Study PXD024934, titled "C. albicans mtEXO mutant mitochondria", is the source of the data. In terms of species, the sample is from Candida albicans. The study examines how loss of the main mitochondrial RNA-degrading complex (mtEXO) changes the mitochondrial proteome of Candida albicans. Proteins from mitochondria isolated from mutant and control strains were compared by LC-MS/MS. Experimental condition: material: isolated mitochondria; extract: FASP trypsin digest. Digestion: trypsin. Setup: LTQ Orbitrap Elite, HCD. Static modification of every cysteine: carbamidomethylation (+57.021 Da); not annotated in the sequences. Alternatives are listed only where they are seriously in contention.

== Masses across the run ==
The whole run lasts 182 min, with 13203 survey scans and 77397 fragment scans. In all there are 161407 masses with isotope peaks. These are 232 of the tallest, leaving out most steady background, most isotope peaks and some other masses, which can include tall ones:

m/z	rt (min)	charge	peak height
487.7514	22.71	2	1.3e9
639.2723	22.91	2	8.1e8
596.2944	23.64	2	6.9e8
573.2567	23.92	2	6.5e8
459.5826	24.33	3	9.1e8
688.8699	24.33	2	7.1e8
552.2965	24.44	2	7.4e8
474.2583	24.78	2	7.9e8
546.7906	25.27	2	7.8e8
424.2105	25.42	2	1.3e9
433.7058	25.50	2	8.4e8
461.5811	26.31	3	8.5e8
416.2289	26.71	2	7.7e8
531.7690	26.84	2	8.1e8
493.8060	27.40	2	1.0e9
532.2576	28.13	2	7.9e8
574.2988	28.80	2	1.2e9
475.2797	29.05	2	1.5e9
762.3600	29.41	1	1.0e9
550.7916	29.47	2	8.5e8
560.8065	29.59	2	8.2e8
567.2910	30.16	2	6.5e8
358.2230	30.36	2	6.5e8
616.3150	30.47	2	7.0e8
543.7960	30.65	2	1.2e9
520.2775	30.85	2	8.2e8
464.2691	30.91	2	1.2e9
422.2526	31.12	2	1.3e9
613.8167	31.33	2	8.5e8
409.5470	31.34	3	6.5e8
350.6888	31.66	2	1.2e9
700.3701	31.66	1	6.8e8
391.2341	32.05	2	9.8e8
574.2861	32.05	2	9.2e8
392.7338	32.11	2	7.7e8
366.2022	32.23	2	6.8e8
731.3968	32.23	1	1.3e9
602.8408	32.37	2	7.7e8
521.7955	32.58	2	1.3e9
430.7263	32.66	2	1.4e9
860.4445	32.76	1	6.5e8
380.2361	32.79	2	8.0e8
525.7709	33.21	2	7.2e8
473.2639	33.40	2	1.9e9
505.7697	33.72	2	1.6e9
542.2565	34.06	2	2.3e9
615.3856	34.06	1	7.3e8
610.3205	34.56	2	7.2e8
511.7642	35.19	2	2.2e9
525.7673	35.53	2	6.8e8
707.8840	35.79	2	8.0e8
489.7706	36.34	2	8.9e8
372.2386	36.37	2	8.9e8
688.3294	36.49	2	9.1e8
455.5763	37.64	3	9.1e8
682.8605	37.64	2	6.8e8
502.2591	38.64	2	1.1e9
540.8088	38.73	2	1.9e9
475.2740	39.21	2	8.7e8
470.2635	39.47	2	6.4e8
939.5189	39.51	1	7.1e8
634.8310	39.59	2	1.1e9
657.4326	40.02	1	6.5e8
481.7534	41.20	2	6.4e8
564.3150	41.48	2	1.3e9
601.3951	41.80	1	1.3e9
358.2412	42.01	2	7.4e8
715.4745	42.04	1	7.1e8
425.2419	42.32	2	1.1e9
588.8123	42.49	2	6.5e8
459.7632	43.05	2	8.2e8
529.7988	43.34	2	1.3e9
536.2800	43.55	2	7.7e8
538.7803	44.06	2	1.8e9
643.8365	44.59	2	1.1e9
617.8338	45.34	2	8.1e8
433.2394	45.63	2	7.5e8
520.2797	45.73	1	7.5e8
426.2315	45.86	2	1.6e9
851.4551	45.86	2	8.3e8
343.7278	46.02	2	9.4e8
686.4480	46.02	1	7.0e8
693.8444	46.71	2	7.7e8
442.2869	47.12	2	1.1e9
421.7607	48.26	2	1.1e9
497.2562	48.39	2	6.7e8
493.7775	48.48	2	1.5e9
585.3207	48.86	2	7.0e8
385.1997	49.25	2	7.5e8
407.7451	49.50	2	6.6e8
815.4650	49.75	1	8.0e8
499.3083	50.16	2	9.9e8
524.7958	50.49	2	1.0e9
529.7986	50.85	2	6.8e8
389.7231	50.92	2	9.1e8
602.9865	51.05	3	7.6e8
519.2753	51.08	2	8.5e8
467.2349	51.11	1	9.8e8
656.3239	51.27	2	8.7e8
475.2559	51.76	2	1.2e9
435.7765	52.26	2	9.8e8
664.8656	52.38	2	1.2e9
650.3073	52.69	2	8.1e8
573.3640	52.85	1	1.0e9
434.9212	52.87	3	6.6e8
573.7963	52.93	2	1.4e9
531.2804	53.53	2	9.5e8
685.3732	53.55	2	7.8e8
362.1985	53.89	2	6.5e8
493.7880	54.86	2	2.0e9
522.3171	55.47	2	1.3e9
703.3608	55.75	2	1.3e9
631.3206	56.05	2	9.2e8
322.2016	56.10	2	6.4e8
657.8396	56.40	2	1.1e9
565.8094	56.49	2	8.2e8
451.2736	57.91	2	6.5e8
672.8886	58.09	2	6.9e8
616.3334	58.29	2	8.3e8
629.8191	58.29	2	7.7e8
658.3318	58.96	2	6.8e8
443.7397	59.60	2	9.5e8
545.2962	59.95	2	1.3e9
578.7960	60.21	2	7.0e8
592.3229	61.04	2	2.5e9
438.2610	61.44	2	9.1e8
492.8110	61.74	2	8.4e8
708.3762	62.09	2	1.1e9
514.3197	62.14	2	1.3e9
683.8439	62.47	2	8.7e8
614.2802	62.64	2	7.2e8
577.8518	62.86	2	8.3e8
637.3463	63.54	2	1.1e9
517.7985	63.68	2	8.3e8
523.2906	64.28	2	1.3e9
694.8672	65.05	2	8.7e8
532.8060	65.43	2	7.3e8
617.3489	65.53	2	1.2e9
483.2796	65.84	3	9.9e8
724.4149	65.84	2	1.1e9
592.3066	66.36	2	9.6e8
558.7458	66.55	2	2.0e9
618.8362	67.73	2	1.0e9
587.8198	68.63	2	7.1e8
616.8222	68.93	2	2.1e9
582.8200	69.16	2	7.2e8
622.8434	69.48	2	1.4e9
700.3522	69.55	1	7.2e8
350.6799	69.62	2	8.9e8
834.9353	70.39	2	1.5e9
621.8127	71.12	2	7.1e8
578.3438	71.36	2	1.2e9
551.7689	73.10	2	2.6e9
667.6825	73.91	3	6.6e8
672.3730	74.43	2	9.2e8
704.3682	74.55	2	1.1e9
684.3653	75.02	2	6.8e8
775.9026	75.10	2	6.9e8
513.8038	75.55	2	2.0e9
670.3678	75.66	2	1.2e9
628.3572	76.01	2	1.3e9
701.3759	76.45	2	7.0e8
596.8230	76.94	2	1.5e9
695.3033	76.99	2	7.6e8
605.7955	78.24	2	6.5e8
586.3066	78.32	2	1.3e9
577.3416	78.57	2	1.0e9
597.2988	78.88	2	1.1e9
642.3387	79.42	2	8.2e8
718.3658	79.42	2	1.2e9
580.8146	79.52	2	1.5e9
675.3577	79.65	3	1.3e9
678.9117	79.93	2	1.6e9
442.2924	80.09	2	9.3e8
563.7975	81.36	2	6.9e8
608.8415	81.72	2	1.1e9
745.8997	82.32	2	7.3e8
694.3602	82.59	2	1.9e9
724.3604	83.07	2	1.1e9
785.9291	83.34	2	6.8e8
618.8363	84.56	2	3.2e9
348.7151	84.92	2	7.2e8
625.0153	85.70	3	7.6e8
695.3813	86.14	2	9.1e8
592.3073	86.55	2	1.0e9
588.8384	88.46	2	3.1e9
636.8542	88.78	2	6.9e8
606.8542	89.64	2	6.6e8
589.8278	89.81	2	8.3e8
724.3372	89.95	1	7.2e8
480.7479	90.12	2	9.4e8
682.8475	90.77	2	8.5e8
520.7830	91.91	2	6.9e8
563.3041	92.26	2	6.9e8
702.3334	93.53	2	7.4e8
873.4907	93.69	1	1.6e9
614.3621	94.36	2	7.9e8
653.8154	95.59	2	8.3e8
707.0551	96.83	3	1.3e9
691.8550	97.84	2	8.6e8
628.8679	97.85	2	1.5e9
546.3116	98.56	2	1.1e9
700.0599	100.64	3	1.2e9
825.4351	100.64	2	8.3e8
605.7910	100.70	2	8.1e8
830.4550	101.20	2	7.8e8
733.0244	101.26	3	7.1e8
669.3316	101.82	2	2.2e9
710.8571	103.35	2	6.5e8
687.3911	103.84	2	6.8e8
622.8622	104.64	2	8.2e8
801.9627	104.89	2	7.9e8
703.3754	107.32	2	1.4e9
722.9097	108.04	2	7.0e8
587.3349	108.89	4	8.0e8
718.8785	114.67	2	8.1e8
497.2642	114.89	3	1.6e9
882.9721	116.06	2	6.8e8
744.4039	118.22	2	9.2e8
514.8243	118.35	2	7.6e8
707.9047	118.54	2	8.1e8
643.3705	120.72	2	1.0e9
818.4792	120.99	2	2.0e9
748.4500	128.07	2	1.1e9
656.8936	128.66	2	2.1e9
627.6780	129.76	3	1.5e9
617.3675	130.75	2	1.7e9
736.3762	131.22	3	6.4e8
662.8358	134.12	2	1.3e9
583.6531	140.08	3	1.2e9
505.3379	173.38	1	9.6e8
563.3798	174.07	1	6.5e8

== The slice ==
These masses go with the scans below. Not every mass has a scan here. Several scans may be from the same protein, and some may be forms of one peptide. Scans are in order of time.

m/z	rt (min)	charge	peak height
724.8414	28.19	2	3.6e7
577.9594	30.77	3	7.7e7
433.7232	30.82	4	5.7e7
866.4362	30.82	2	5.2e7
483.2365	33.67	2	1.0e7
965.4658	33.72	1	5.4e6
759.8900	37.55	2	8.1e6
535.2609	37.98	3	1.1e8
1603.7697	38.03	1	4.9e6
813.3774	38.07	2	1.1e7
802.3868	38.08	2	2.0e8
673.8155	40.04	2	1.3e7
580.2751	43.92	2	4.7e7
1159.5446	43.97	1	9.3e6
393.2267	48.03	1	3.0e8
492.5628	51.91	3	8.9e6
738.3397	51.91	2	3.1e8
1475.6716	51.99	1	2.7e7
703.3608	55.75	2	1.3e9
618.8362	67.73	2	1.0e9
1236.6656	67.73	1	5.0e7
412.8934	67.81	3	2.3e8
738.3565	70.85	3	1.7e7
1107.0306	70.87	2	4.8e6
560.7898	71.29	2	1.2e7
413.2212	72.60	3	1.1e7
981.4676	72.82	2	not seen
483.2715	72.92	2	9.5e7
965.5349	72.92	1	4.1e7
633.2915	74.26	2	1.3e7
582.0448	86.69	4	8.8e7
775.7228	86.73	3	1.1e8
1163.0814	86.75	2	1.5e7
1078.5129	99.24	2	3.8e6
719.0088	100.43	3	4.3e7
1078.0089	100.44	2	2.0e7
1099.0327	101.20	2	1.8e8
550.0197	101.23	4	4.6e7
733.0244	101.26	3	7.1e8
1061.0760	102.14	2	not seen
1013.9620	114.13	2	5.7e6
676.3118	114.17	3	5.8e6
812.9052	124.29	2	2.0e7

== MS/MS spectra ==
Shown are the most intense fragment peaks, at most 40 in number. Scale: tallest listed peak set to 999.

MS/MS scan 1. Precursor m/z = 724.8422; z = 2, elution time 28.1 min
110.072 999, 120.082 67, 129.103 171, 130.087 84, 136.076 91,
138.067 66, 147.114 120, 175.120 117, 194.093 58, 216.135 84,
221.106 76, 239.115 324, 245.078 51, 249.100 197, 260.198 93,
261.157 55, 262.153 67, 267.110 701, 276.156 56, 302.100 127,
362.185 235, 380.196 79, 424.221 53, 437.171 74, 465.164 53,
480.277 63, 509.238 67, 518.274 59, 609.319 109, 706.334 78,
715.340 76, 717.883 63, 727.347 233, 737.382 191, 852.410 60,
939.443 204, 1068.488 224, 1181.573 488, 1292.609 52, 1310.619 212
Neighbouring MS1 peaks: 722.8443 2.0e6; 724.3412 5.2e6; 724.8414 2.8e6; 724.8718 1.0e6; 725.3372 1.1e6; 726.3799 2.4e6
Candidate sequences:
1. HELESDSSTLSSR with an M+1 precursor - near certain, 99%
Protein: Uncharacterized protein (CAALFM_C304620CA, Q5ANI3)
Marked peaks: y1+ at 175.120; y2+ at 262.153; y7+ at 737.382; y8+ at 852.410; y9+ at 939.443; y10+ at 1068.488; y11+ at 1181.573; y12+ at 1310.619; b2+ at 267.110; b3+ at 380.196; b4+ at 509.238; y12-H2O+ at 1292.609; b2-H2O+ at 249.100; b3-H2O+ at 362.185; a2+ at 239.115; precursor-H2O++ at 715.340; immonium H at 110.072

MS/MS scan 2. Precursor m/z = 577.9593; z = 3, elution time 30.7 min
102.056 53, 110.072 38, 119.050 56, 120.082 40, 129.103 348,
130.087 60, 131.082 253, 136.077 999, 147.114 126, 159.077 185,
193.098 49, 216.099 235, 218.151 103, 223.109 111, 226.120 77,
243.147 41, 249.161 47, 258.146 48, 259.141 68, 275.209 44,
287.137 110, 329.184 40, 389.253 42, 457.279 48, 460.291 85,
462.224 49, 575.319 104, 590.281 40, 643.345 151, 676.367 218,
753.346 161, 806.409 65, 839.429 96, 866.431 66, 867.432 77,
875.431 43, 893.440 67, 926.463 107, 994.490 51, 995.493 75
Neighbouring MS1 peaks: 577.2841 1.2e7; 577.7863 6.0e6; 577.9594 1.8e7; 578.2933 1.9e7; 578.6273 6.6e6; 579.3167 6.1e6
Candidate sequences:
1. KSGLAEGYSYTDANKK - near certain, 99%
Protein: Cytochrome c (CYC1, P53698)
Marked peaks: y1+ at 147.114; y2+ at 275.209; y3+ at 389.253; y4+ at 460.291; y5+ at 575.319; y6+ at 676.367; y7+ at 839.429; y8+ at 926.463; b5+ at 457.279; b7+ at 643.345; b8+ at 806.409; b9+ at 893.440; y1-H2O+ at 129.103; y1-NH3+ at 130.087; b9-H2O+ at 875.431; internal-NK at 243.147; internal-SGL at 258.146; internal-SGLA at 329.184; immonium E at 102.056; immonium Y at 136.077
Further peaks fit a co-eluting peptide: SAGAIYQDEAK, charge 2, m/z 576.78; its peaks: b2+ at 159.077; b3+ at 216.099; y2+ at 218.151; b4+ at 287.137; y4+ at 462.224; y5+ at 590.281; y6+ at 753.346; y7+ at 866.431; y9+ at 994.490

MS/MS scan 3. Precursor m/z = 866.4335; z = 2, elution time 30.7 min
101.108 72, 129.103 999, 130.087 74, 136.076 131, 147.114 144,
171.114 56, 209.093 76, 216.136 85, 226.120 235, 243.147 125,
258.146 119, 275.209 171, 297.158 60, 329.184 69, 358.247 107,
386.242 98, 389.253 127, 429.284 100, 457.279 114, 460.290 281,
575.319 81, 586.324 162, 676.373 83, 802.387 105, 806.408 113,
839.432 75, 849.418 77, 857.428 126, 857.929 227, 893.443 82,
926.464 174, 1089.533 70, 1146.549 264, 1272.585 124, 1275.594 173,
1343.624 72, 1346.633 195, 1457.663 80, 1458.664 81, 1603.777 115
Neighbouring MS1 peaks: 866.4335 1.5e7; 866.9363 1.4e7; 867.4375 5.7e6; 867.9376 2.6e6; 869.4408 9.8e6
Same neutral mass as scan 2, at another charge and at about the same time. The peaks in common include that scan's y1+, y2+, y3+, y4+, y5+, y6+, y7+ and y8+.
Candidate sequences:
1. KSGLAEGYSYTDANKK - near certain, 99%
Protein: Cytochrome c (CYC1, P53698)
Marked peaks: y1+ at 147.114; y2+ at 275.209; y3+ at 389.253; y4+ at 460.290; y5+ at 575.319; y6+ at 676.373; y7+ at 839.432; y8+ at 926.464; y9+ at 1089.533; y10+ at 1146.549; y11+ at 1275.594; y12+ at 1346.633; y15+ at 1603.777; y15++ at 802.387; b2+ at 216.136; b4+ at 386.242; b5+ at 457.279; b6+ at 586.324; b8+ at 806.408; b9+ at 893.443; b12+ at 1272.585; b13+ at 1343.624; b14+ at 1457.663; y1-H2O+ at 129.103; y1-NH3+ at 130.087; a1+ at 101.108; a4+ at 358.247; a5+ at 429.284; precursor-H2O++ at 857.428; precursor-NH3++ at 857.929; internal-GL at 171.114; internal-NK at 243.147; internal-SGL at 258.146; internal-SGLA at 329.184; immonium Y at 136.076; b14+ isotope at 1458.664

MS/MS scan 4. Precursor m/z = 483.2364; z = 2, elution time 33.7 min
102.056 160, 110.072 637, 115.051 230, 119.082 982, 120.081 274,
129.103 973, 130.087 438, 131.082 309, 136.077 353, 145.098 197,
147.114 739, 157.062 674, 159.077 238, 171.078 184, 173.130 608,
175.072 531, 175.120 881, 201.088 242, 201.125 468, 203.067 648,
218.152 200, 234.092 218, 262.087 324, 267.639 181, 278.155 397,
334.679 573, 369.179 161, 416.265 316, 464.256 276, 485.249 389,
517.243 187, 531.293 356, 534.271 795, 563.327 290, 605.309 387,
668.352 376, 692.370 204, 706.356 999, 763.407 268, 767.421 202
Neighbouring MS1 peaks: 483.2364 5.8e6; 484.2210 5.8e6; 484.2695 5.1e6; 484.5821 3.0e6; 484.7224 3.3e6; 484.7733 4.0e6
Candidate sequences:
1. SDAEVSVMK - near certain, 99%
Protein: Aminopeptidase (CAALFM_C303560WA, Q5AEB4)
Marked peaks: y1+ at 147.114; y2+ at 278.155; y4+ at 464.256; y5+ at 563.327; y6+ at 692.370; y7+ at 763.407; b2+ at 203.067; y1-H2O+ at 129.103; y1-NH3+ at 130.087; a2+ at 175.072; immonium E at 102.056

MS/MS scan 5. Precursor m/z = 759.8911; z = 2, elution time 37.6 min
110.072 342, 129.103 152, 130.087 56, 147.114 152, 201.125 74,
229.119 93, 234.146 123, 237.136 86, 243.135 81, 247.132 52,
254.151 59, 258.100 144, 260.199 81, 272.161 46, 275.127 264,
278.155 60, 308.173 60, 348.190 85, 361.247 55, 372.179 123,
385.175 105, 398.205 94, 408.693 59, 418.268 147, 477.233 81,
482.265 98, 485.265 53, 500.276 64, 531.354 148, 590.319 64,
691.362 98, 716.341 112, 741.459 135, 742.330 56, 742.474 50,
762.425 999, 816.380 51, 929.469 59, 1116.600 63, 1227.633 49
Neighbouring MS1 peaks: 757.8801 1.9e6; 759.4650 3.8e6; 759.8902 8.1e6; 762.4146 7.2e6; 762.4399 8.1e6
Candidate sequences:
1. HHQGINEIIENSK - near certain, 99%
Protein: Aminopeptidase (CAALFM_C303560WA, Q5AEB4)
Marked peaks: y1+ at 147.114; y2+ at 234.146; y3+ at 348.190; y4+ at 477.233; y5+ at 590.319; y10+ at 1116.600; y12++ at 691.362; b2+ at 275.127; b7+ at 816.380; b7++ at 408.693; b8+ at 929.469; y1-H2O+ at 129.103; y1-NH3+ at 130.087; y11-NH3+ at 1227.633; b3-H2O+ at 385.175; a2+ at 247.132; internal-EIIE at 485.265; immonium H at 110.072

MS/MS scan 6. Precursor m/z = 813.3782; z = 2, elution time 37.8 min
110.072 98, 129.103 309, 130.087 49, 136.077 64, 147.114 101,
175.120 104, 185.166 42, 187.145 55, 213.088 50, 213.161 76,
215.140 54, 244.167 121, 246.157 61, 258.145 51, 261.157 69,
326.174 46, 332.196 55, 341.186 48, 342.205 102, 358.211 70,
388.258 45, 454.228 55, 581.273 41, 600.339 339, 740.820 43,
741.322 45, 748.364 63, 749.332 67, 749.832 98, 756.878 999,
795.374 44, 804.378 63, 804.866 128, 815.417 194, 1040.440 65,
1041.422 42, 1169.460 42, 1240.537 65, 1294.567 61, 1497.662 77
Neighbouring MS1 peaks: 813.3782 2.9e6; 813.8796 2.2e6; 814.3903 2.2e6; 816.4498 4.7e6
Candidate sequences:
1. KSGLAEGYSYTDANK and a sodium ion in place of a proton (+21.982 Da), position not fixed by the fragments - toss-up, 40%
2. something unlisted - toss-up, 60%
Protein: Cytochrome c (CYC1, P53698), if the peptide is right
Marked peaks: y1+ at 147.114; y2+ at 261.157; y3+ at 332.196; y9+ at 1040.440; y14+ at 1497.662; y14++ at 749.332; b12+ at 1294.567; y1-H2O+ at 129.103; y1-NH3+ at 130.087; y14-NH3++ at 740.820; precursor-H2O++ at 804.378; precursor-NH3++ at 804.866; internal-SGL at 258.145; immonium Y at 136.077; y14-NH3++ isotope at 741.322; y14++ isotope at 749.832

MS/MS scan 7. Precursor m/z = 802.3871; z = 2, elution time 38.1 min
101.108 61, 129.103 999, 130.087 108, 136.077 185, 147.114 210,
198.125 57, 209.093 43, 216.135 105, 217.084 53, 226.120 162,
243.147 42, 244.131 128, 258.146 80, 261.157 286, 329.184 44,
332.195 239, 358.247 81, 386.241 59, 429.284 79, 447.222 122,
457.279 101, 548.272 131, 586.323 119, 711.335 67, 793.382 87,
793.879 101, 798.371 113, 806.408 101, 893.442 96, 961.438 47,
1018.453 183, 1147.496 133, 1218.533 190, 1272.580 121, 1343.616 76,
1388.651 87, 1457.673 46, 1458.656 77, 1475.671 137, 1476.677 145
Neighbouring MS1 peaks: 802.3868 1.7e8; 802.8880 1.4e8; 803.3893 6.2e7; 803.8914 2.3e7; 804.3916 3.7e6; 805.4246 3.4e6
Against scan 3, the neutral mass is about 128.09 Da lighter. Shared peaks include scan 3's b5+, b6+, b8+, b9+, b12+, b13+, b14+ and y1+. Shifted by that mass: scan 3's y3+ to 261.157 (y2+ here), y4+ to 332.195 (y3+ here), y5+ to 447.222 (y4+ here), y6+ to 548.272 (y5+ here), y7+ to 711.335 (y6+ here).
Candidate sequences:
1. KSGLAEGYSYTDANK - near certain, 99%
Protein: Cytochrome c (CYC1, P53698)
Marked peaks: y1+ at 147.114; y2+ at 261.157; y3+ at 332.195; y4+ at 447.222; y5+ at 548.272; y6+ at 711.335; y7+ at 798.371; y8+ at 961.438; y9+ at 1018.453; y10+ at 1147.496; y11+ at 1218.533; y13+ at 1388.651; y14+ at 1475.671; b2+ at 216.135; b4+ at 386.241; b5+ at 457.279; b6+ at 586.323; b8+ at 806.408; b9+ at 893.442; b12+ at 1272.580; b13+ at 1343.616; b14+ at 1457.673; y1-H2O+ at 129.103; y1-NH3+ at 130.087; y2-H2O+ at 243.147; y2-NH3+ at 244.131; y14-NH3+ at 1458.656; b2-H2O+ at 198.125; a1+ at 101.108; a4+ at 358.247; a5+ at 429.284; precursor-H2O++ at 793.382; precursor-NH3++ at 793.879; internal-TD at 217.084; internal-SGL at 258.146; internal-SGLA at 329.184; immonium Y at 136.077; y14+ isotope at 1476.677

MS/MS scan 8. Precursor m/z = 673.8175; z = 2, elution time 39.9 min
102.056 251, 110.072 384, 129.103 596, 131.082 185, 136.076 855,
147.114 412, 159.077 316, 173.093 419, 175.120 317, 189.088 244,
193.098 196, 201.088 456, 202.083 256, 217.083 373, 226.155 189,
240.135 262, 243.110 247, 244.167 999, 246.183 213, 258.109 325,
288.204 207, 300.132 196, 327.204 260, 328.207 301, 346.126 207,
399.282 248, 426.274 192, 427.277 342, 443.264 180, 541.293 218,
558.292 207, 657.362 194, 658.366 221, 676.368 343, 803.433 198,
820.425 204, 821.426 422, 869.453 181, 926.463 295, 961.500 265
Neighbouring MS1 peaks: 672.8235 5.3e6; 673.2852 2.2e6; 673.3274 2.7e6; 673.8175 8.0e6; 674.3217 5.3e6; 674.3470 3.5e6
Against scan 3, this peptide measures about 385.23 Da lighter. Recurring here: that scan's y1+, y6+ and y8+. Moved by the same mass: scan 3's b6+ to 201.088 (b2+ here).
Candidate sequences:
1. AEGYSYTDANKK - likely, 75%
2. something unlisted - long shot, 25%
Protein: Cytochrome c (CYC1, P53698), if the peptide is right
Marked peaks: y1+ at 147.114; y6+ at 676.368; y8+ at 926.463; b2+ at 201.088; b3+ at 258.109; y1-H2O+ at 129.103; y4-NH3+ at 443.264; y5-NH3+ at 558.292; y7-H2O+ at 821.426; a2+ at 173.093; immonium E at 102.056; immonium Y at 136.076

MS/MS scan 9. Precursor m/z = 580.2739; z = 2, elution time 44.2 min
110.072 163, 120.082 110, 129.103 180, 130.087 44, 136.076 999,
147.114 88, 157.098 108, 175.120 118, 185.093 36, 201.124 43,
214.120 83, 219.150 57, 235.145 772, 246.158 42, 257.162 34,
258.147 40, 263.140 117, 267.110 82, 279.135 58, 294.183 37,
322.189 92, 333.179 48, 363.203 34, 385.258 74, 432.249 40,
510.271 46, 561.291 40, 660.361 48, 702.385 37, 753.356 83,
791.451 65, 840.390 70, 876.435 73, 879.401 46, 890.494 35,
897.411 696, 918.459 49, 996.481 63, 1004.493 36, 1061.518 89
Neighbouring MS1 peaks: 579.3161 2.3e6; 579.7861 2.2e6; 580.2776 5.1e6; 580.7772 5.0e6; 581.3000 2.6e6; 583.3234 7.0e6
Candidate sequences:
1. YVGSGDAFSTR - near certain, 99%
Protein: Uncharacterized protein (CAALFM_C304620CA, Q5ANI3)
Marked peaks: y1+ at 175.120; y3+ at 363.203; y4+ at 510.271; y7+ at 753.356; y8+ at 840.390; y9+ at 897.411; y10+ at 996.481; b2+ at 263.140; y9-H2O+ at 879.401; a2+ at 235.145; internal-VG-CO at 129.103; internal-VG at 157.098; immonium F at 120.082; immonium Y at 136.076

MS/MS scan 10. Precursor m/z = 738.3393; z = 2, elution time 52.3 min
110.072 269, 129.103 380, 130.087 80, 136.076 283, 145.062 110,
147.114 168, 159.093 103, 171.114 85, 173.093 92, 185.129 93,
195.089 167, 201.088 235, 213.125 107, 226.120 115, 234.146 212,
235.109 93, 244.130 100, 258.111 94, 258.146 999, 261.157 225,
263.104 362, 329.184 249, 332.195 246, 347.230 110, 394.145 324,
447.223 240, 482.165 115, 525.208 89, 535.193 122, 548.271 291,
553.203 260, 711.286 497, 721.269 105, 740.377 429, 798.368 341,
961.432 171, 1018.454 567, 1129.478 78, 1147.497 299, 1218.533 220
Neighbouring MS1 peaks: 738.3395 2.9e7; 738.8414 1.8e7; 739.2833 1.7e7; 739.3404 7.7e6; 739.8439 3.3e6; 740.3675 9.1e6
Compared with scan 7, this peptide measures about 128.10 Da lighter. The peaks in common include scan 7's y3+, y4+, y5+, y7+, y8+, y9+, y10+ and y11+. Moved by the same mass: scan 7's b4+ to 258.146 (b3+ here), b5+ to 329.184 (b4+ here).
Candidate sequences:
1. SGLAEGYSYTDANK - near certain, 99%
Protein: Cytochrome c (CYC1, P53698)
Marked peaks: y1+ at 147.114; y2+ at 261.157; y3+ at 332.195; y4+ at 447.223; y5+ at 548.271; y7+ at 798.368; y8+ at 961.432; y9+ at 1018.454; y10+ at 1147.497; y11+ at 1218.533; b2+ at 145.062; b3+ at 258.146; b4+ at 329.184; y1-H2O+ at 129.103; y1-NH3+ at 130.087; y2-NH3+ at 244.130; y10-H2O+ at 1129.478; internal-GL at 171.114; internal-AE-CO at 173.093; internal-LA at 185.129; internal-AE at 201.088; internal-AEG at 258.111; immonium Y at 136.076

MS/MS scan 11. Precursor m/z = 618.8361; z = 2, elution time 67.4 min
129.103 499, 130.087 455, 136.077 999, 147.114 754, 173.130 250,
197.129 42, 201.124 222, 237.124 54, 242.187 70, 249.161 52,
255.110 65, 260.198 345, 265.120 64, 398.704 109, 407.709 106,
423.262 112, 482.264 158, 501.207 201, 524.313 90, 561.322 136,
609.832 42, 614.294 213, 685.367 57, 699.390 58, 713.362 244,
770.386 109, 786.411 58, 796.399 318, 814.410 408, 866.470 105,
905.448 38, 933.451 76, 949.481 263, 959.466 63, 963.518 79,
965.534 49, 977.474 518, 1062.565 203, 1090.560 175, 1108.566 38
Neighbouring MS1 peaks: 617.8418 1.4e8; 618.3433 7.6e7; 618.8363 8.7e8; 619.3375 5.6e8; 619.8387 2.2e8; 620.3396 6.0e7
Candidate sequences:
1. DRNDLVTYLK - near certain, 99%
Protein: Cytochrome c (CYC1, P53698)
Marked peaks: y1+ at 147.114; y2+ at 260.198; y3+ at 423.262; y4+ at 524.313; y8+ at 965.534; y9++ at 561.322; b4+ at 501.207; b5+ at 614.294; b6+ at 713.362; b7+ at 814.410; b7++ at 407.709; b8+ at 977.474; b9+ at 1090.560; y1-H2O+ at 129.103; y1-NH3+ at 130.087; y2-H2O+ at 242.187; b2-NH3+ at 255.110; b7-H2O+ at 796.399; b7-H2O++ at 398.704; b8-H2O+ at 959.466; a6+ at 685.367; a7+ at 786.411; a8+ at 949.481; a9+ at 1062.565; precursor-H2O++ at 609.832; internal-VT-CO at 173.130; internal-VT at 201.124; internal-TY-CO at 237.124; internal-TY at 265.120; immonium Y at 136.077

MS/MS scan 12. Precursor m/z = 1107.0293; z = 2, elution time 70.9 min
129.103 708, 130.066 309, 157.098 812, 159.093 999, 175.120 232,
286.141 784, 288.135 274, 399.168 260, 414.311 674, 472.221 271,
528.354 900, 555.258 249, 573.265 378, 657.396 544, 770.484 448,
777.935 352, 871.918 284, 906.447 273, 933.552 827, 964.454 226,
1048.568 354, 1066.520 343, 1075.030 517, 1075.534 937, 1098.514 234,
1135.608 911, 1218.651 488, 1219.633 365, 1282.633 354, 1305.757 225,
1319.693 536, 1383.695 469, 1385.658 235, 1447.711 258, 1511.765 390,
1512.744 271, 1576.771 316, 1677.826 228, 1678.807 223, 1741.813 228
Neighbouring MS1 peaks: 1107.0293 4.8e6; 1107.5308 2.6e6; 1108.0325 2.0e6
Candidate sequences:
1. GVEWTEQTM(+15.99)SDYLENPK(+42.05)K - very likely, 90%
Protein: Cytochrome c (CYC1, P53698)
Marked peaks: y3+ at 414.311; y4+ at 528.354; y5+ at 657.396; y6+ at 770.484; y7+ at 933.552; y8+ at 1048.568; y9+ at 1135.608; y10+ at 1282.633; y11+ at 1383.695; y12+ at 1511.765; y14+ at 1741.813; y15++ at 964.454; b2+ at 157.098; b3+ at 286.141; b4+ at 472.221; b5+ at 573.265; y10-CH4SO+ at 1218.651; y11-CH4SO+ at 1319.693; b5-H2O+ at 555.258; a2+ at 129.103; precursor-CH4SO++ at 1075.030; precursor-NH3++ at 1098.514; internal-WT at 288.135; immonium W at 159.093; precursor-CH4SO++ isotope at 1075.534

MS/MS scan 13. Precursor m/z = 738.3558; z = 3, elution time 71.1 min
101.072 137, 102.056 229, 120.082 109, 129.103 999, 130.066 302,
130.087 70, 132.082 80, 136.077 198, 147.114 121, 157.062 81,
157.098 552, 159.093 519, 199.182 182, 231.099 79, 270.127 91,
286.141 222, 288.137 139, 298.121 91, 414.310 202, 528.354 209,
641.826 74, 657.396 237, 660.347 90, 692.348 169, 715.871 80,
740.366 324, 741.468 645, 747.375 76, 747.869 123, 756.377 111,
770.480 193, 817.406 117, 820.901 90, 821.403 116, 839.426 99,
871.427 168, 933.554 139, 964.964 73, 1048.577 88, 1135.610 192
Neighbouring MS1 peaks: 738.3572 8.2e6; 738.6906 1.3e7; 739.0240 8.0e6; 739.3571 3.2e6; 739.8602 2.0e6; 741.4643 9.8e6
The same neutral mass as scan 12, in a different charge state and at about the same time. Shared peaks include that scan's b3+, y3+, y4+, y5+, y6+, y7+, y8+ and y9+.
Candidate sequences:
1. GVEWTEQTM(+15.99)SDYLENPK(+42.05)K - very likely, 90%
Protein: Cytochrome c (CYC1, P53698)
Marked peaks: y1+ at 147.114; y3+ at 414.310; y4+ at 528.354; y5+ at 657.396; y6+ at 770.480; y7+ at 933.554; y8+ at 1048.577; y9+ at 1135.610; y10++ at 641.826; y11++ at 692.348; y12++ at 756.377; y13++ at 820.901; y14++ at 871.427; b2+ at 157.098; b3+ at 286.141; y1-NH3+ at 130.087; y11-CH4SO++ at 660.347; y12-H2O++ at 747.375; y12-NH3++ at 747.869; y14-CH4SO++ at 839.426; a2+ at 129.103; internal-TE at 231.099; internal-WT-H2O at 270.127; internal-WT at 288.137; immonium Q at 101.072; immonium E at 102.056; immonium Y at 136.077; immonium W at 159.093; y13++ isotope at 821.403

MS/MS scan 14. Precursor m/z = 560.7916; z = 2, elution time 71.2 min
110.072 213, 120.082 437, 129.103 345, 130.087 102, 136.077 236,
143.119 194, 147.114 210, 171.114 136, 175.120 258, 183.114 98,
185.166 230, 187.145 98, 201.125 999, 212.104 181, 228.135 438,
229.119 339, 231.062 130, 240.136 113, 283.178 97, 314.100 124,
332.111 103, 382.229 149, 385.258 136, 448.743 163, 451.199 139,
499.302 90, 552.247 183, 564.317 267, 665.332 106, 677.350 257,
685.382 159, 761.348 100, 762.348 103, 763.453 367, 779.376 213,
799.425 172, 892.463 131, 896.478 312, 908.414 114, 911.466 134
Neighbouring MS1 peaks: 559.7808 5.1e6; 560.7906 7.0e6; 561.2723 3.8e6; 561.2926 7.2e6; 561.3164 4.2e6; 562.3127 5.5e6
Candidate sequences:
1. DIINLTSGCK - near certain, 99%
Protein: Aminopeptidase (CAALFM_C303560WA, Q5AEB4)
Marked peaks: y1+ at 147.114; y4+ at 451.199; y5+ at 552.247; y6+ at 665.332; y7+ at 779.376; y8+ at 892.463; b2+ at 229.119; y1-H2O+ at 129.103; y1-NH3+ at 130.087; y7-NH3+ at 762.348; a2+ at 201.125

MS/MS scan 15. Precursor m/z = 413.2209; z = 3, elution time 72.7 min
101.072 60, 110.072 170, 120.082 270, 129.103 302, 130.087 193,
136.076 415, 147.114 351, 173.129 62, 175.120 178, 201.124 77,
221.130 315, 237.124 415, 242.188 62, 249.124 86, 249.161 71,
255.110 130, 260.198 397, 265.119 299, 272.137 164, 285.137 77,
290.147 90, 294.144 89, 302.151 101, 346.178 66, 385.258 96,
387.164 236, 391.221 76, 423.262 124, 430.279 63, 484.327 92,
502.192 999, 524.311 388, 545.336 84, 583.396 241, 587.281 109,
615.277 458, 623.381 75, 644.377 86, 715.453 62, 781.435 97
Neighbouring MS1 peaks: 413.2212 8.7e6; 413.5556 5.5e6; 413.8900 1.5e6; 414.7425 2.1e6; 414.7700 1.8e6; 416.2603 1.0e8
Compared with scan 11, the neutral mass is about 0.98 Da heavier. The peaks in common include that scan's y1+, y2+, y3+ and y4+. Moved by the same mass: that scan's b4+ to 502.192, b5+ to 615.277.
Candidate sequences:
1. DRN(+0.98)DLVTYLK - near certain, 99%
Protein: Cytochrome c (CYC1, P53698)
Marked peaks: y1+ at 147.114; y2+ at 260.198; y3+ at 423.262; y4+ at 524.311; y5+ at 623.381; b2+ at 272.137; b3+ at 387.164; b4+ at 502.192; b5+ at 615.277; y1-H2O+ at 129.103; y1-NH3+ at 130.087; y2-H2O+ at 242.188; b2-NH3+ at 255.110; a5+ at 587.281; internal-VT-CO at 173.129; internal-VT at 201.124; internal-TY-CO at 237.124; internal-TY at 265.119; immonium Y at 136.076

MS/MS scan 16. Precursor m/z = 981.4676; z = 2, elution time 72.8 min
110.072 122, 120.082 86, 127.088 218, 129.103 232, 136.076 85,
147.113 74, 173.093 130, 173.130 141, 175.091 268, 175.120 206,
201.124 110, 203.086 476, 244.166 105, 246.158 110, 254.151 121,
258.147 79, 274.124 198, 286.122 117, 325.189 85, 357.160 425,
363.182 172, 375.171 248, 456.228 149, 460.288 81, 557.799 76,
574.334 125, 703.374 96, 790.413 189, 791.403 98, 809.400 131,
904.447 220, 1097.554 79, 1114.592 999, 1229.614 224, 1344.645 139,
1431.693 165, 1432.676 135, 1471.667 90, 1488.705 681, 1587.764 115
Candidate sequences:
1. AMATVGSDDPINSENTLAR - near certain, 99%
Protein: Aminopeptidase (CAALFM_C303560WA, Q5AEB4)
Marked peaks: y1+ at 175.120; y2+ at 246.158; y4+ at 460.288; y5+ at 574.334; y6+ at 703.374; y7+ at 790.413; y8+ at 904.447; y10+ at 1114.592; y10++ at 557.799; y11+ at 1229.614; y12+ at 1344.645; y13+ at 1431.693; y14+ at 1488.705; y15+ at 1587.764; b2+ at 203.086; b3+ at 274.124; b4+ at 375.171; y10-NH3+ at 1097.554; y14-NH3+ at 1471.667; b4-H2O+ at 357.160; b5-H2O+ at 456.228; a2+ at 175.091; internal-AT at 173.093; internal-TV-CO at 173.130; internal-TV at 201.124; internal-TVG at 258.147; internal-PIN at 325.189

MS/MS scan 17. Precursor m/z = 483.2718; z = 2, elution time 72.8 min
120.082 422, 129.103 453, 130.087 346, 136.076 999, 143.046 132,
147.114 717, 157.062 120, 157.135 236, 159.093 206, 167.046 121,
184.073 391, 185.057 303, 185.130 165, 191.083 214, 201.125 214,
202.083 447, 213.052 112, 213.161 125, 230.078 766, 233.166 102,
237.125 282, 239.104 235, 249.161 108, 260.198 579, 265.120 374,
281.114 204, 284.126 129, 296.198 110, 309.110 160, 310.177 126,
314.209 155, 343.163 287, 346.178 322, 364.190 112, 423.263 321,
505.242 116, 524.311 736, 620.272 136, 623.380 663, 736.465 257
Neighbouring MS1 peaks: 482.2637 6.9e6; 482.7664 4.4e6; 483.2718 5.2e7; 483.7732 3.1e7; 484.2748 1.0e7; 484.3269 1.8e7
Compared with scan 11, this peptide measures about 271.13 Da lighter. The peaks in common include that scan's y1+, y2+, y3+ and y4+. Moved by the same mass: scan 11's b4+ to 230.078 (b2+ here), b5+ to 343.163 (b3+ here).
Candidate sequences:
1. NDLVTYLK - near certain, 99%
Protein: Cytochrome c (CYC1, P53698)
Marked peaks: y1+ at 147.114; y2+ at 260.198; y3+ at 423.263; y4+ at 524.311; y5+ at 623.380; y6+ at 736.465; b2+ at 230.078; b3+ at 343.163; y1-H2O+ at 129.103; y1-NH3+ at 130.087; b2-NH3+ at 213.052; a2+ at 202.083; internal-VT at 201.125; internal-LV at 213.161; internal-TY-CO at 237.125; internal-TY at 265.120; internal-LVT-H2O at 296.198; internal-LVT at 314.209; internal-VTY-H2O at 346.178; internal-VTY at 364.190; immonium Y at 136.076

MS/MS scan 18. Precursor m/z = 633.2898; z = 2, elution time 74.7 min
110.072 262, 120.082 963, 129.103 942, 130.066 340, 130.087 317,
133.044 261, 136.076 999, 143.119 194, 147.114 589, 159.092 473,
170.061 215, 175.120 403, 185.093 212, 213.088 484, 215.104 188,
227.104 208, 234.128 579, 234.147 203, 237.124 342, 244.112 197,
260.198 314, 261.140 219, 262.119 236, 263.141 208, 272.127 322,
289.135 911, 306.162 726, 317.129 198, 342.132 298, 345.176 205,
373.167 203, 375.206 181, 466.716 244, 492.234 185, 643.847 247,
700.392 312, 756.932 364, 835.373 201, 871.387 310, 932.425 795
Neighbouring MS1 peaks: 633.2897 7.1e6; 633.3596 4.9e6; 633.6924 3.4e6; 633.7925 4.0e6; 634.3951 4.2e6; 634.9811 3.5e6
Candidate sequences:
1. WFPDEVEESK - near certain, 99%
Protein: Uncharacterized protein (CAALFM_C304620CA, Q5ANI3)
Marked peaks: y1+ at 147.114; y2+ at 234.147; y4+ at 492.234; y7+ at 835.373; y8+ at 932.425; y8++ at 466.716; y1-H2O+ at 129.103; y1-NH3+ at 130.087; y3-H2O+ at 345.176; a2+ at 306.162; internal-PDE at 342.132; immonium F at 120.082; immonium W at 159.092

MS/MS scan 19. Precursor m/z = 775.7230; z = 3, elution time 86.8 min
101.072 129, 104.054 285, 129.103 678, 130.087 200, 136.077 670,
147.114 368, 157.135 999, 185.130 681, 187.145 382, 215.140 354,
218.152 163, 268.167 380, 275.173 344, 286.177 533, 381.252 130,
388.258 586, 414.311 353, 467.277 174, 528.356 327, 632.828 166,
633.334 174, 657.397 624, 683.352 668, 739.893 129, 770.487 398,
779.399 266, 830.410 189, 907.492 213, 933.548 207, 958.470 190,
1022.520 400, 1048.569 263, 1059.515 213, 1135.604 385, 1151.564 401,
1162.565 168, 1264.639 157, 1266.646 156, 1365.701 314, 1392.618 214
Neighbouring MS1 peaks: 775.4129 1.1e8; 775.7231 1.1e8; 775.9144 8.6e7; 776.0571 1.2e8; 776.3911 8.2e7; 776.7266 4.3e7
Against scan 13, the neutral mass is about 112.10 Da heavier. Shared peaks include that scan's y1+, y3+, y4+, y5+, y6+, y7+, y8+ and y9+.
Candidate sequences:
1. KGVEWTEQTMSDYLENPK(+42.05)K - very likely, 90%
Protein: Cytochrome c (CYC1, P53698)
Marked peaks: y1+ at 147.114; y3+ at 414.311; y4+ at 528.356; y5+ at 657.397; y6+ at 770.487; y7+ at 933.548; y7++ at 467.277; y8+ at 1048.569; y9+ at 1135.604; y10+ at 1266.646; b7+ at 830.410; b8+ at 958.470; b9+ at 1059.515; b12+ at 1392.618; y1-H2O+ at 129.103; y1-NH3+ at 130.087; b3-NH3+ at 268.167; b6-H2O+ at 683.352; immonium Q at 101.072; immonium M at 104.054; immonium Y at 136.077

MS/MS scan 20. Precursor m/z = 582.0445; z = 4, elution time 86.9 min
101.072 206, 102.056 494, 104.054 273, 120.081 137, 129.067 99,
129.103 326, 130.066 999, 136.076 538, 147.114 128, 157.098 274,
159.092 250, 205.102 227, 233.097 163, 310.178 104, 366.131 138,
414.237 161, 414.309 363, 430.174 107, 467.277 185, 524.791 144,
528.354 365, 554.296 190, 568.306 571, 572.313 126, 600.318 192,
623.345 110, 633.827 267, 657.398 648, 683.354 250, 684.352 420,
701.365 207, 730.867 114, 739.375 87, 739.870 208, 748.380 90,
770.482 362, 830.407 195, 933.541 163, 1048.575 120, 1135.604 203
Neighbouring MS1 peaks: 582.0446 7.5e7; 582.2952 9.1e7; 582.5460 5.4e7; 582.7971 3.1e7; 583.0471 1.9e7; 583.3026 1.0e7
The same neutral mass as scan 19, at another charge and at about the same time. Shared peaks include that scan's y3+, y4+, y5+, y6+, y7+, y7++, y8+ and y9+.
Candidate sequences:
1. KGVEWTEQTMSDYLENPK(+42.05)K - very likely, 85%
2. something unlisted - long shot, 15%
Protein: Cytochrome c (CYC1, P53698)
Marked peaks: y1+ at 147.114; y3+ at 414.309; y4+ at 528.354; y5+ at 657.398; y6+ at 770.482; y7+ at 933.541; y7++ at 467.277; y8+ at 1048.575; y8++ at 524.791; y9+ at 1135.604; y9++ at 568.306; y10++ at 633.827; y11++ at 684.352; y12++ at 748.380; b4+ at 414.237; b5+ at 600.318; b6+ at 701.365; b7+ at 830.407; y1-H2O+ at 129.103; y12-H2O++ at 739.375; y12-NH3++ at 739.870; b6-H2O+ at 683.354; internal-GV at 157.098; internal-TM-CO at 205.102; internal-TM at 233.097; internal-SDY at 366.131; immonium Q at 101.072; immonium E at 102.056; immonium M at 104.054; immonium Y at 136.076; immonium W at 159.092

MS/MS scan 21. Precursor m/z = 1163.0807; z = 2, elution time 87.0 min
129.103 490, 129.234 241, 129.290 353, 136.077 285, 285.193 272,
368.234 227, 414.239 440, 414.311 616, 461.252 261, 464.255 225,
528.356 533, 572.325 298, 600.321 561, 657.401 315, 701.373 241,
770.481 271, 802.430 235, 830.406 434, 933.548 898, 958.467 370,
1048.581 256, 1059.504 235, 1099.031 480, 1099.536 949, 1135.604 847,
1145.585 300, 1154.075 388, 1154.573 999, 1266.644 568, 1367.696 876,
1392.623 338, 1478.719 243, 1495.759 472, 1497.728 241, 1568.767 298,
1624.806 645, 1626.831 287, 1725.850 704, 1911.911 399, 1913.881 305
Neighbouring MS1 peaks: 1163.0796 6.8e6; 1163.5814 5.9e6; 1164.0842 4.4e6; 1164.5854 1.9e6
Same neutral mass as scan 19, in a different charge state and at about the same time. Recurring here: scan 19's y3+, y4+, y5+, y6+, y7+, y8+, y9+ and y10+.
Candidate sequences:
1. KGVEWTEQTMSDYLENPK(+42.05)K - very likely, 85%
2. something unlisted - long shot, 15%
Protein: Cytochrome c (CYC1, P53698)
Marked peaks: y3+ at 414.311; y4+ at 528.356; y5+ at 657.401; y6+ at 770.481; y7+ at 933.548; y8+ at 1048.581; y9+ at 1135.604; y10+ at 1266.644; y11+ at 1367.696; y12+ at 1495.759; y13+ at 1624.806; y14+ at 1725.850; y15+ at 1911.911; y18++ at 1099.031; b3+ at 285.193; b4+ at 414.239; b5+ at 600.321; b6+ at 701.373; b7+ at 830.406; b8+ at 958.467; b9+ at 1059.504; b12+ at 1392.623; y1-H2O+ at 129.103; y12-NH3+ at 1478.719; a5+ at 572.325; precursor-H2O++ at 1154.075; precursor-NH3++ at 1154.573; immonium Y at 136.077; y18++ isotope at 1099.536

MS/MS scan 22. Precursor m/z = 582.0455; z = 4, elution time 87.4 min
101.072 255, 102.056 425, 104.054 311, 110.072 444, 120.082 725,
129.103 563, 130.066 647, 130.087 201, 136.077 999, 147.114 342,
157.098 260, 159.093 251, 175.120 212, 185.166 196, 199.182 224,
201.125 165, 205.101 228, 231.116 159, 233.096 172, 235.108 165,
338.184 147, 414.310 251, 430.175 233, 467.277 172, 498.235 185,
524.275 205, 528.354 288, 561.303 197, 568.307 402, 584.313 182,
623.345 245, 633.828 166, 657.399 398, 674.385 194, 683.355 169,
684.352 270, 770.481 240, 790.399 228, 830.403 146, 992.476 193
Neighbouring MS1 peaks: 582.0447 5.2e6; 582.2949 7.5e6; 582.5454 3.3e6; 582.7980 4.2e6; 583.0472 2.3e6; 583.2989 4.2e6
The same precursor as scan 20. Recurring here: that scan's y3+, y4+, y5+, y6+, y7++, y9++, y10++ and y11++.
Candidate sequences:
1. KGVEWTEQTMSDYLENPK(+42.05)K - very likely, 85%
2. something unlisted - long shot, 15%
Protein: Cytochrome c (CYC1, P53698)
Marked peaks: y1+ at 147.114; y3+ at 414.310; y4+ at 528.354; y5+ at 657.399; y6+ at 770.481; y7++ at 467.277; y9++ at 568.307; y10++ at 633.828; y11++ at 684.352; b7+ at 830.403; y1-H2O+ at 129.103; y1-NH3+ at 130.087; b6-H2O+ at 683.355; internal-GV at 157.098; internal-TM-CO at 205.101; internal-TM at 233.096; immonium Q at 101.072; immonium E at 102.056; immonium M at 104.054; immonium Y at 136.077; immonium W at 159.093

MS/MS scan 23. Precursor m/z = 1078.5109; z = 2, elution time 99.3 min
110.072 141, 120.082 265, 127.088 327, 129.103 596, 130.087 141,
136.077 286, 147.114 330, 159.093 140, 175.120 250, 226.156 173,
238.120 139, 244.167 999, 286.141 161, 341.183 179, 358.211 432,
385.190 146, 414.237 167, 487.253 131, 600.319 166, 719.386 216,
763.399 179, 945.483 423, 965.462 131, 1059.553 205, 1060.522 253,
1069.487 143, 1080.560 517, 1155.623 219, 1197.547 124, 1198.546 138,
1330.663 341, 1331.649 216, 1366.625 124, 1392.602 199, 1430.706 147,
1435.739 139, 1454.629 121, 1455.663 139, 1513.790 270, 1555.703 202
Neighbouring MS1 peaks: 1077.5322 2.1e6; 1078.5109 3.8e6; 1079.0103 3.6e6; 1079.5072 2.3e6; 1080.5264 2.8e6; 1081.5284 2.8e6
Candidate sequences:
1. KGVEWTEQTMSDYLENPK with an M+1 precursor - near certain, 99%
Protein: Cytochrome c (CYC1, P53698)
Marked peaks: y1+ at 147.114; y2+ at 244.167; y3+ at 358.211; y4+ at 487.253; y6+ at 763.399; y8+ at 965.462; y10+ at 1197.547; b4+ at 414.237; b5+ at 600.319; b12+ at 1392.602; b13+ at 1555.703; y1-H2O+ at 129.103; y1-NH3+ at 130.087; y2-H2O+ at 226.156; y3-NH3+ at 341.183; precursor-NH3++ at 1069.487; internal-GVE at 286.141; immonium Y at 136.077; immonium W at 159.093; y10+ isotope at 1198.546

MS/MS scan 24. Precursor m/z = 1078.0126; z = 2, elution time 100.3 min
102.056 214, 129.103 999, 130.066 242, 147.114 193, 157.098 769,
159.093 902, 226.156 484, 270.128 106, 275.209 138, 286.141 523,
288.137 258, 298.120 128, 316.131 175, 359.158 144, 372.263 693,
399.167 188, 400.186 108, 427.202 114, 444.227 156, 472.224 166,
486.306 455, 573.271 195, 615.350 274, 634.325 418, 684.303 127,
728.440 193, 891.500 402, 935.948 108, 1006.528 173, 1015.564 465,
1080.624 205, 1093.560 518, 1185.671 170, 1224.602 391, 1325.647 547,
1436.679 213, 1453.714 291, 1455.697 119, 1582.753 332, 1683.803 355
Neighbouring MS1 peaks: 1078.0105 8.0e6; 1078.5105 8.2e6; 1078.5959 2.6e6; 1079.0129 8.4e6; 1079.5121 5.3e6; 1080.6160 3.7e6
Relative to scan 12, the neutral mass is about 58.03 Da lighter. The peaks in common include scan 12's b2+, b3+, b4+ and b5+. Moved by the same mass: that scan's y10+ to 1224.602, y11+ to 1325.647, y12+ to 1453.714, y14+ to 1683.803.
Candidate sequences:
1. GVEWTEQTMSDYLENPKK - near certain, 99%
Protein: Cytochrome c (CYC1, P53698)
Marked peaks: y1+ at 147.114; y2+ at 275.209; y3+ at 372.263; y4+ at 486.306; y5+ at 615.350; y6+ at 728.440; y7+ at 891.500; y8+ at 1006.528; y9+ at 1093.560; y10+ at 1224.602; y11+ at 1325.647; y12+ at 1453.714; y13+ at 1582.753; y14+ at 1683.803; b2+ at 157.098; b3+ at 286.141; b4+ at 472.224; b5+ at 573.271; y12-NH3+ at 1436.679; b6-H2O+ at 684.303; a2+ at 129.103; a4+ at 444.227; internal-PK at 226.156; internal-WT-H2O at 270.128; internal-WT at 288.137; internal-EW-H2O at 298.120; internal-EW at 316.131; internal-TEQ at 359.158; immonium E at 102.056; immonium W at 159.093

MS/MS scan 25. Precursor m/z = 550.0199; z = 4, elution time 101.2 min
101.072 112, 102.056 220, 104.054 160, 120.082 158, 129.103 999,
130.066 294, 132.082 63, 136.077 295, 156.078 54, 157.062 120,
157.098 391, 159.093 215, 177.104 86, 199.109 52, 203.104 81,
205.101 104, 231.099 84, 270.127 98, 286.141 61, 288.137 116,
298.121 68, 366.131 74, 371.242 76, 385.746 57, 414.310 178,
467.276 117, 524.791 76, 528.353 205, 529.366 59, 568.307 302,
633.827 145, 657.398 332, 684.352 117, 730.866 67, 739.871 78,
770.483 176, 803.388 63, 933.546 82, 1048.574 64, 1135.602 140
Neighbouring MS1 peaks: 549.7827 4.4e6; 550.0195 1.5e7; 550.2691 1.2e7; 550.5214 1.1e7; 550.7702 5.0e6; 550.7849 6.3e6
Relative to scan 12, this peptide measures about 15.99 Da lighter. Recurring here: that scan's b3+, y3+, y4+, y5+, y6+, y7+, y8+ and y9+.
Candidate sequences:
1. GVEWTEQTMSDYLENPK(+42.05)K - very likely, 85%
2. something unlisted - long shot, 15%
Protein: Cytochrome c (CYC1, P53698)
Marked peaks: y3+ at 414.310; y4+ at 528.353; y5+ at 657.398; y6+ at 770.483; y6++ at 385.746; y7+ at 933.546; y7++ at 467.276; y8+ at 1048.574; y8++ at 524.791; y9+ at 1135.602; y9++ at 568.307; y10++ at 633.827; y11++ at 684.352; b2+ at 157.098; b3+ at 286.141; y12-NH3++ at 739.871; a2+ at 129.103; internal-TE-CO at 203.104; internal-TE at 231.099; internal-WT-H2O at 270.127; internal-WT at 288.137; internal-SDY at 366.131; immonium Q at 101.072; immonium E at 102.056; immonium M at 104.054; immonium Y at 136.077; immonium W at 159.093

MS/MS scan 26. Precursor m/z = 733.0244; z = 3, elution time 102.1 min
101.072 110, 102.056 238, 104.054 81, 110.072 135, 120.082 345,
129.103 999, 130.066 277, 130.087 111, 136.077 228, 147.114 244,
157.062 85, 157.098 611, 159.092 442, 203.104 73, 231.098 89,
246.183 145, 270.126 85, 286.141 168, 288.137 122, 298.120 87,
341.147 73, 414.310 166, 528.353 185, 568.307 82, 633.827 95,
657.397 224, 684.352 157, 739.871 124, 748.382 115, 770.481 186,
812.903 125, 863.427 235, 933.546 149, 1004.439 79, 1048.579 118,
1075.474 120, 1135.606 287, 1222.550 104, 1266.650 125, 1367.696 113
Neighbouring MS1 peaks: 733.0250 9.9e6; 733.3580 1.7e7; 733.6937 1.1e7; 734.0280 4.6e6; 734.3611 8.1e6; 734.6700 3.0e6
The same neutral mass as scan 25, in a different charge state. Recurring here: scan 25's y5+, y6+, y7+, y8+, y9+, y9++, y10++ and y11++.
Candidate sequences:
1. GVEWTEQTMSDYLENPK(+42.05)K - very likely, 90%
Protein: Cytochrome c (CYC1, P53698)
Marked peaks: y1+ at 147.114; y3+ at 414.310; y4+ at 528.353; y5+ at 657.397; y6+ at 770.481; y7+ at 933.546; y8+ at 1048.579; y9+ at 1135.606; y9++ at 568.307; y10+ at 1266.650; y10++ at 633.827; y11+ at 1367.696; y11++ at 684.352; y12++ at 748.382; y13++ at 812.903; y14++ at 863.427; b2+ at 157.098; b3+ at 286.141; y1-NH3+ at 130.087; y12-NH3++ at 739.871; a2+ at 129.103; internal-TE-CO at 203.104; internal-TE at 231.098; internal-WT-H2O at 270.126; internal-WT at 288.137; internal-ENP at 341.147; immonium Q at 101.072; immonium E at 102.056; immonium M at 104.054; immonium Y at 136.077; immonium W at 159.092

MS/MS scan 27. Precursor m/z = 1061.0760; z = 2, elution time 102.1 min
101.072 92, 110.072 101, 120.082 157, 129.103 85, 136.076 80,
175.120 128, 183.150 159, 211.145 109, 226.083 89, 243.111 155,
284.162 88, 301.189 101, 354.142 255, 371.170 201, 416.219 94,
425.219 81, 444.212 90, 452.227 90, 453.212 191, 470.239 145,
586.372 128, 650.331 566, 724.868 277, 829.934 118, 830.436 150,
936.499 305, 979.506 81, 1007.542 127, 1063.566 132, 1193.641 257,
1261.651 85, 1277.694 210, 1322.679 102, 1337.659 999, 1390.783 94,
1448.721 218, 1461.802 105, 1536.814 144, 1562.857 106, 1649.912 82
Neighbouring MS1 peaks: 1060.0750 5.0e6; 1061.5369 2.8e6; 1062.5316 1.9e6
Candidate sequences:
1. QNQVITIEPGLYIPHDGPK with an M+2 precursor - near certain, 99%
Protein: Aminopeptidase (CAALFM_C303560WA, Q5AEB4)
Marked peaks: y3+ at 301.189; y4+ at 416.219; y6+ at 650.331; y12+ at 1322.679; y14+ at 1536.814; y15+ at 1649.912; b2+ at 243.111; b3+ at 371.170; b4+ at 470.239; y1-H2O+ at 129.103; y3-NH3+ at 284.162; b2-NH3+ at 226.083; b3-NH3+ at 354.142; b4-H2O+ at 452.227; b4-NH3+ at 453.212; a1+ at 101.072; internal-IP-CO at 183.150; internal-IP at 211.145; immonium H at 110.072; immonium Y at 136.076

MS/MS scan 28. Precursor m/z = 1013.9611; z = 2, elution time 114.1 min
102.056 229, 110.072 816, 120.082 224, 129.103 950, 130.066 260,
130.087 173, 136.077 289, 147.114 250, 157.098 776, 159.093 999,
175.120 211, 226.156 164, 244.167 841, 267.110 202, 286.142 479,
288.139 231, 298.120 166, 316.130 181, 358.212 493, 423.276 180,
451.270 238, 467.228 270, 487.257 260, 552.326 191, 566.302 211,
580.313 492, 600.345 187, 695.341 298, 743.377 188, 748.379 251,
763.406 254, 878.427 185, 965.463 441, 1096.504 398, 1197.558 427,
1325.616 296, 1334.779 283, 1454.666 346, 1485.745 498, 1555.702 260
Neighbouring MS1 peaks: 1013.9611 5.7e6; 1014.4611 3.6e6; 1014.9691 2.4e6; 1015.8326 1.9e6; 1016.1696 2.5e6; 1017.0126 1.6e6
Compared with scan 24, this peptide measures about 128.10 Da lighter. Shared peaks include scan 24's b2+, b3+ and y1+. Moved by the same mass: that scan's y3+ to 244.167 (y2+ here), y4+ to 358.212 (y3+ here), y5+ to 487.257 (y4+ here), y6+ to 600.345 (y5+ here), y7+ to 763.406 (y6+ here).
Candidate sequences:
1. GVEWTEQTMSDYLENPK - near certain, 99%
Protein: Cytochrome c (CYC1, P53698)
Marked peaks: y1+ at 147.114; y2+ at 244.167; y3+ at 358.212; y4+ at 487.257; y5+ at 600.345; y6+ at 763.406; y7+ at 878.427; y8+ at 965.463; y9+ at 1096.504; y10+ at 1197.558; y11+ at 1325.616; y12+ at 1454.666; y13+ at 1555.702; b2+ at 157.098; b3+ at 286.142; y1-NH3+ at 130.087; y2-H2O+ at 226.156; a2+ at 129.103; internal-WT at 288.139; internal-EW-H2O at 298.120; internal-EW at 316.130; immonium E at 102.056; immonium Y at 136.077; immonium W at 159.093

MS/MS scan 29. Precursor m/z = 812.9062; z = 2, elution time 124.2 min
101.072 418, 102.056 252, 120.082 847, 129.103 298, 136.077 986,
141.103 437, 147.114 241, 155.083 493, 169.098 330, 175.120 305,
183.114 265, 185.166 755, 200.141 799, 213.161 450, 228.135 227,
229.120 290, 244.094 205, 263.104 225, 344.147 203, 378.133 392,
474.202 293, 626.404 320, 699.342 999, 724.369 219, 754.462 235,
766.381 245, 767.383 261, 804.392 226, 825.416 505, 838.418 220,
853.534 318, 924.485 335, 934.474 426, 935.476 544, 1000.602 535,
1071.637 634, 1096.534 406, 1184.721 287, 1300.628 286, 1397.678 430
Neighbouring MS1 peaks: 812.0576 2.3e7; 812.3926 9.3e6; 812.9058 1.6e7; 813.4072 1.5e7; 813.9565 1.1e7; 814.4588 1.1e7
Candidate sequences:
1. NLPGFGDVTFSDISR - near certain, 99%
Protein: Aminopeptidase (CAALFM_C303560WA, Q5AEB4)
Marked peaks: y1+ at 175.120; y6+ at 724.369; y7+ at 825.416; y8+ at 924.485; y10+ at 1096.534; y12+ at 1300.628; y13+ at 1397.678; y13++ at 699.342; b2+ at 228.135; a2+ at 200.141; precursor-NH3++ at 804.392; internal-PGFGD at 474.202; immonium F at 120.082

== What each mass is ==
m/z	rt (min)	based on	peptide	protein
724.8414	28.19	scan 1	HELESDSSTLSSR with an M+1 precursor	Uncharacterized protein (Q5ANI3)
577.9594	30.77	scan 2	KSGLAEGYSYTDANKK	CYC1
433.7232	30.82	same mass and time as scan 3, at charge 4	KSGLAEGYSYTDANKK	CYC1
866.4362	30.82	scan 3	KSGLAEGYSYTDANKK	CYC1
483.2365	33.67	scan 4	SDAEVSVMK	Aminopeptidase (Q5AEB4)
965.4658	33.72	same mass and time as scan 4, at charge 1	SDAEVSVMK	Aminopeptidase (Q5AEB4)
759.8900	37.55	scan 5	HHQGINEIIENSK	Aminopeptidase (Q5AEB4)
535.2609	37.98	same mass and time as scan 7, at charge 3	KSGLAEGYSYTDANK	CYC1
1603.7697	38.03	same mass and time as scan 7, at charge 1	KSGLAEGYSYTDANK	CYC1
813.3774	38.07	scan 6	KSGLAEGYSYTDANK + a sodium ion in place of a proton (+21.982 Da) (site open) (only a guess)	CYC1, if the peptide is right
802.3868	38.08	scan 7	KSGLAEGYSYTDANK	CYC1
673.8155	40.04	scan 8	AEGYSYTDANKK (uncertain)	CYC1, if the peptide is right
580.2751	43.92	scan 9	YVGSGDAFSTR	Uncharacterized protein (Q5ANI3)
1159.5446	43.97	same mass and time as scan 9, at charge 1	YVGSGDAFSTR	Uncharacterized protein (Q5ANI3)
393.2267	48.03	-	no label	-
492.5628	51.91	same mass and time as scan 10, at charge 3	SGLAEGYSYTDANK	CYC1
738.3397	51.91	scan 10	SGLAEGYSYTDANK	CYC1
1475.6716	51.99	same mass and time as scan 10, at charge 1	SGLAEGYSYTDANK	CYC1
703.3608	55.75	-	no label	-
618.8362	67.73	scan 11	DRNDLVTYLK	CYC1
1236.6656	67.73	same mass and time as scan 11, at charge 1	DRNDLVTYLK	CYC1
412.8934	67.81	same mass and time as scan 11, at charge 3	DRNDLVTYLK	CYC1
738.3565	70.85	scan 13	GVEWTEQTM(+15.99)SDYLENPK(+42.05)K	CYC1
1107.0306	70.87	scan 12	GVEWTEQTM(+15.99)SDYLENPK(+42.05)K	CYC1
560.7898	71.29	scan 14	DIINLTSGCK	Aminopeptidase (Q5AEB4)
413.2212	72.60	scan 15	DRN(+0.98)DLVTYLK	CYC1
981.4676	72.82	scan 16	AMATVGSDDPINSENTLAR	Aminopeptidase (Q5AEB4)
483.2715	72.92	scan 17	NDLVTYLK	CYC1
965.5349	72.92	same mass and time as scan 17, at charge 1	NDLVTYLK	CYC1
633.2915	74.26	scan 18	WFPDEVEESK	Uncharacterized protein (Q5ANI3)
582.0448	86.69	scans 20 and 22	KGVEWTEQTMSDYLENPK(+42.05)K	CYC1
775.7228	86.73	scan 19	KGVEWTEQTMSDYLENPK(+42.05)K	CYC1
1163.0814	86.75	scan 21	KGVEWTEQTMSDYLENPK(+42.05)K	CYC1
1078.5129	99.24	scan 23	KGVEWTEQTMSDYLENPK with an M+1 precursor	CYC1
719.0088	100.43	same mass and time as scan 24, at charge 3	GVEWTEQTMSDYLENPKK	CYC1
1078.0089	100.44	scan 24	GVEWTEQTMSDYLENPKK	CYC1
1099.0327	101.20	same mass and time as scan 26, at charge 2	GVEWTEQTMSDYLENPK(+42.05)K	CYC1
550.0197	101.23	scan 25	GVEWTEQTMSDYLENPK(+42.05)K	CYC1
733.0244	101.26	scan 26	GVEWTEQTMSDYLENPK(+42.05)K	CYC1
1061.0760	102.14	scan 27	QNQVITIEPGLYIPHDGPK with an M+2 precursor	Aminopeptidase (Q5AEB4)
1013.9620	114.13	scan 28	GVEWTEQTMSDYLENPK	CYC1
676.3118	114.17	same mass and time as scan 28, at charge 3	GVEWTEQTMSDYLENPK	CYC1
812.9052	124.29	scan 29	NLPGFGDVTFSDISR	Aminopeptidase (Q5AEB4)

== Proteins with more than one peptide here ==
- Scans 1, 9 and 18: 3 peptides of Uncharacterized protein (CAALFM_C304620CA, Q5ANI3). These scans cover residues 44-56, 89-99 and 115-124 of its 136 residues.
- Scans 2, 3, 7, 10, 11, 12, 13, 15, 17, 19, 20, 21, 22, 23, 24, 25, 26 and 28: 9 peptides of Cytochrome c (CYC1, P53698). These scans cover residues 46-80 and 97-106 of its 110 residues. Scans 6 and 8 may belong here too.
- Scans 4, 5, 14, 16, 27 and 29: 6 peptides of Aminopeptidase (CAALFM_C303560WA, Q5AEB4). These scans cover residues 200-212, 230-238, 251-269, 386-400, 429-447 and 468-477 of its 490 residues.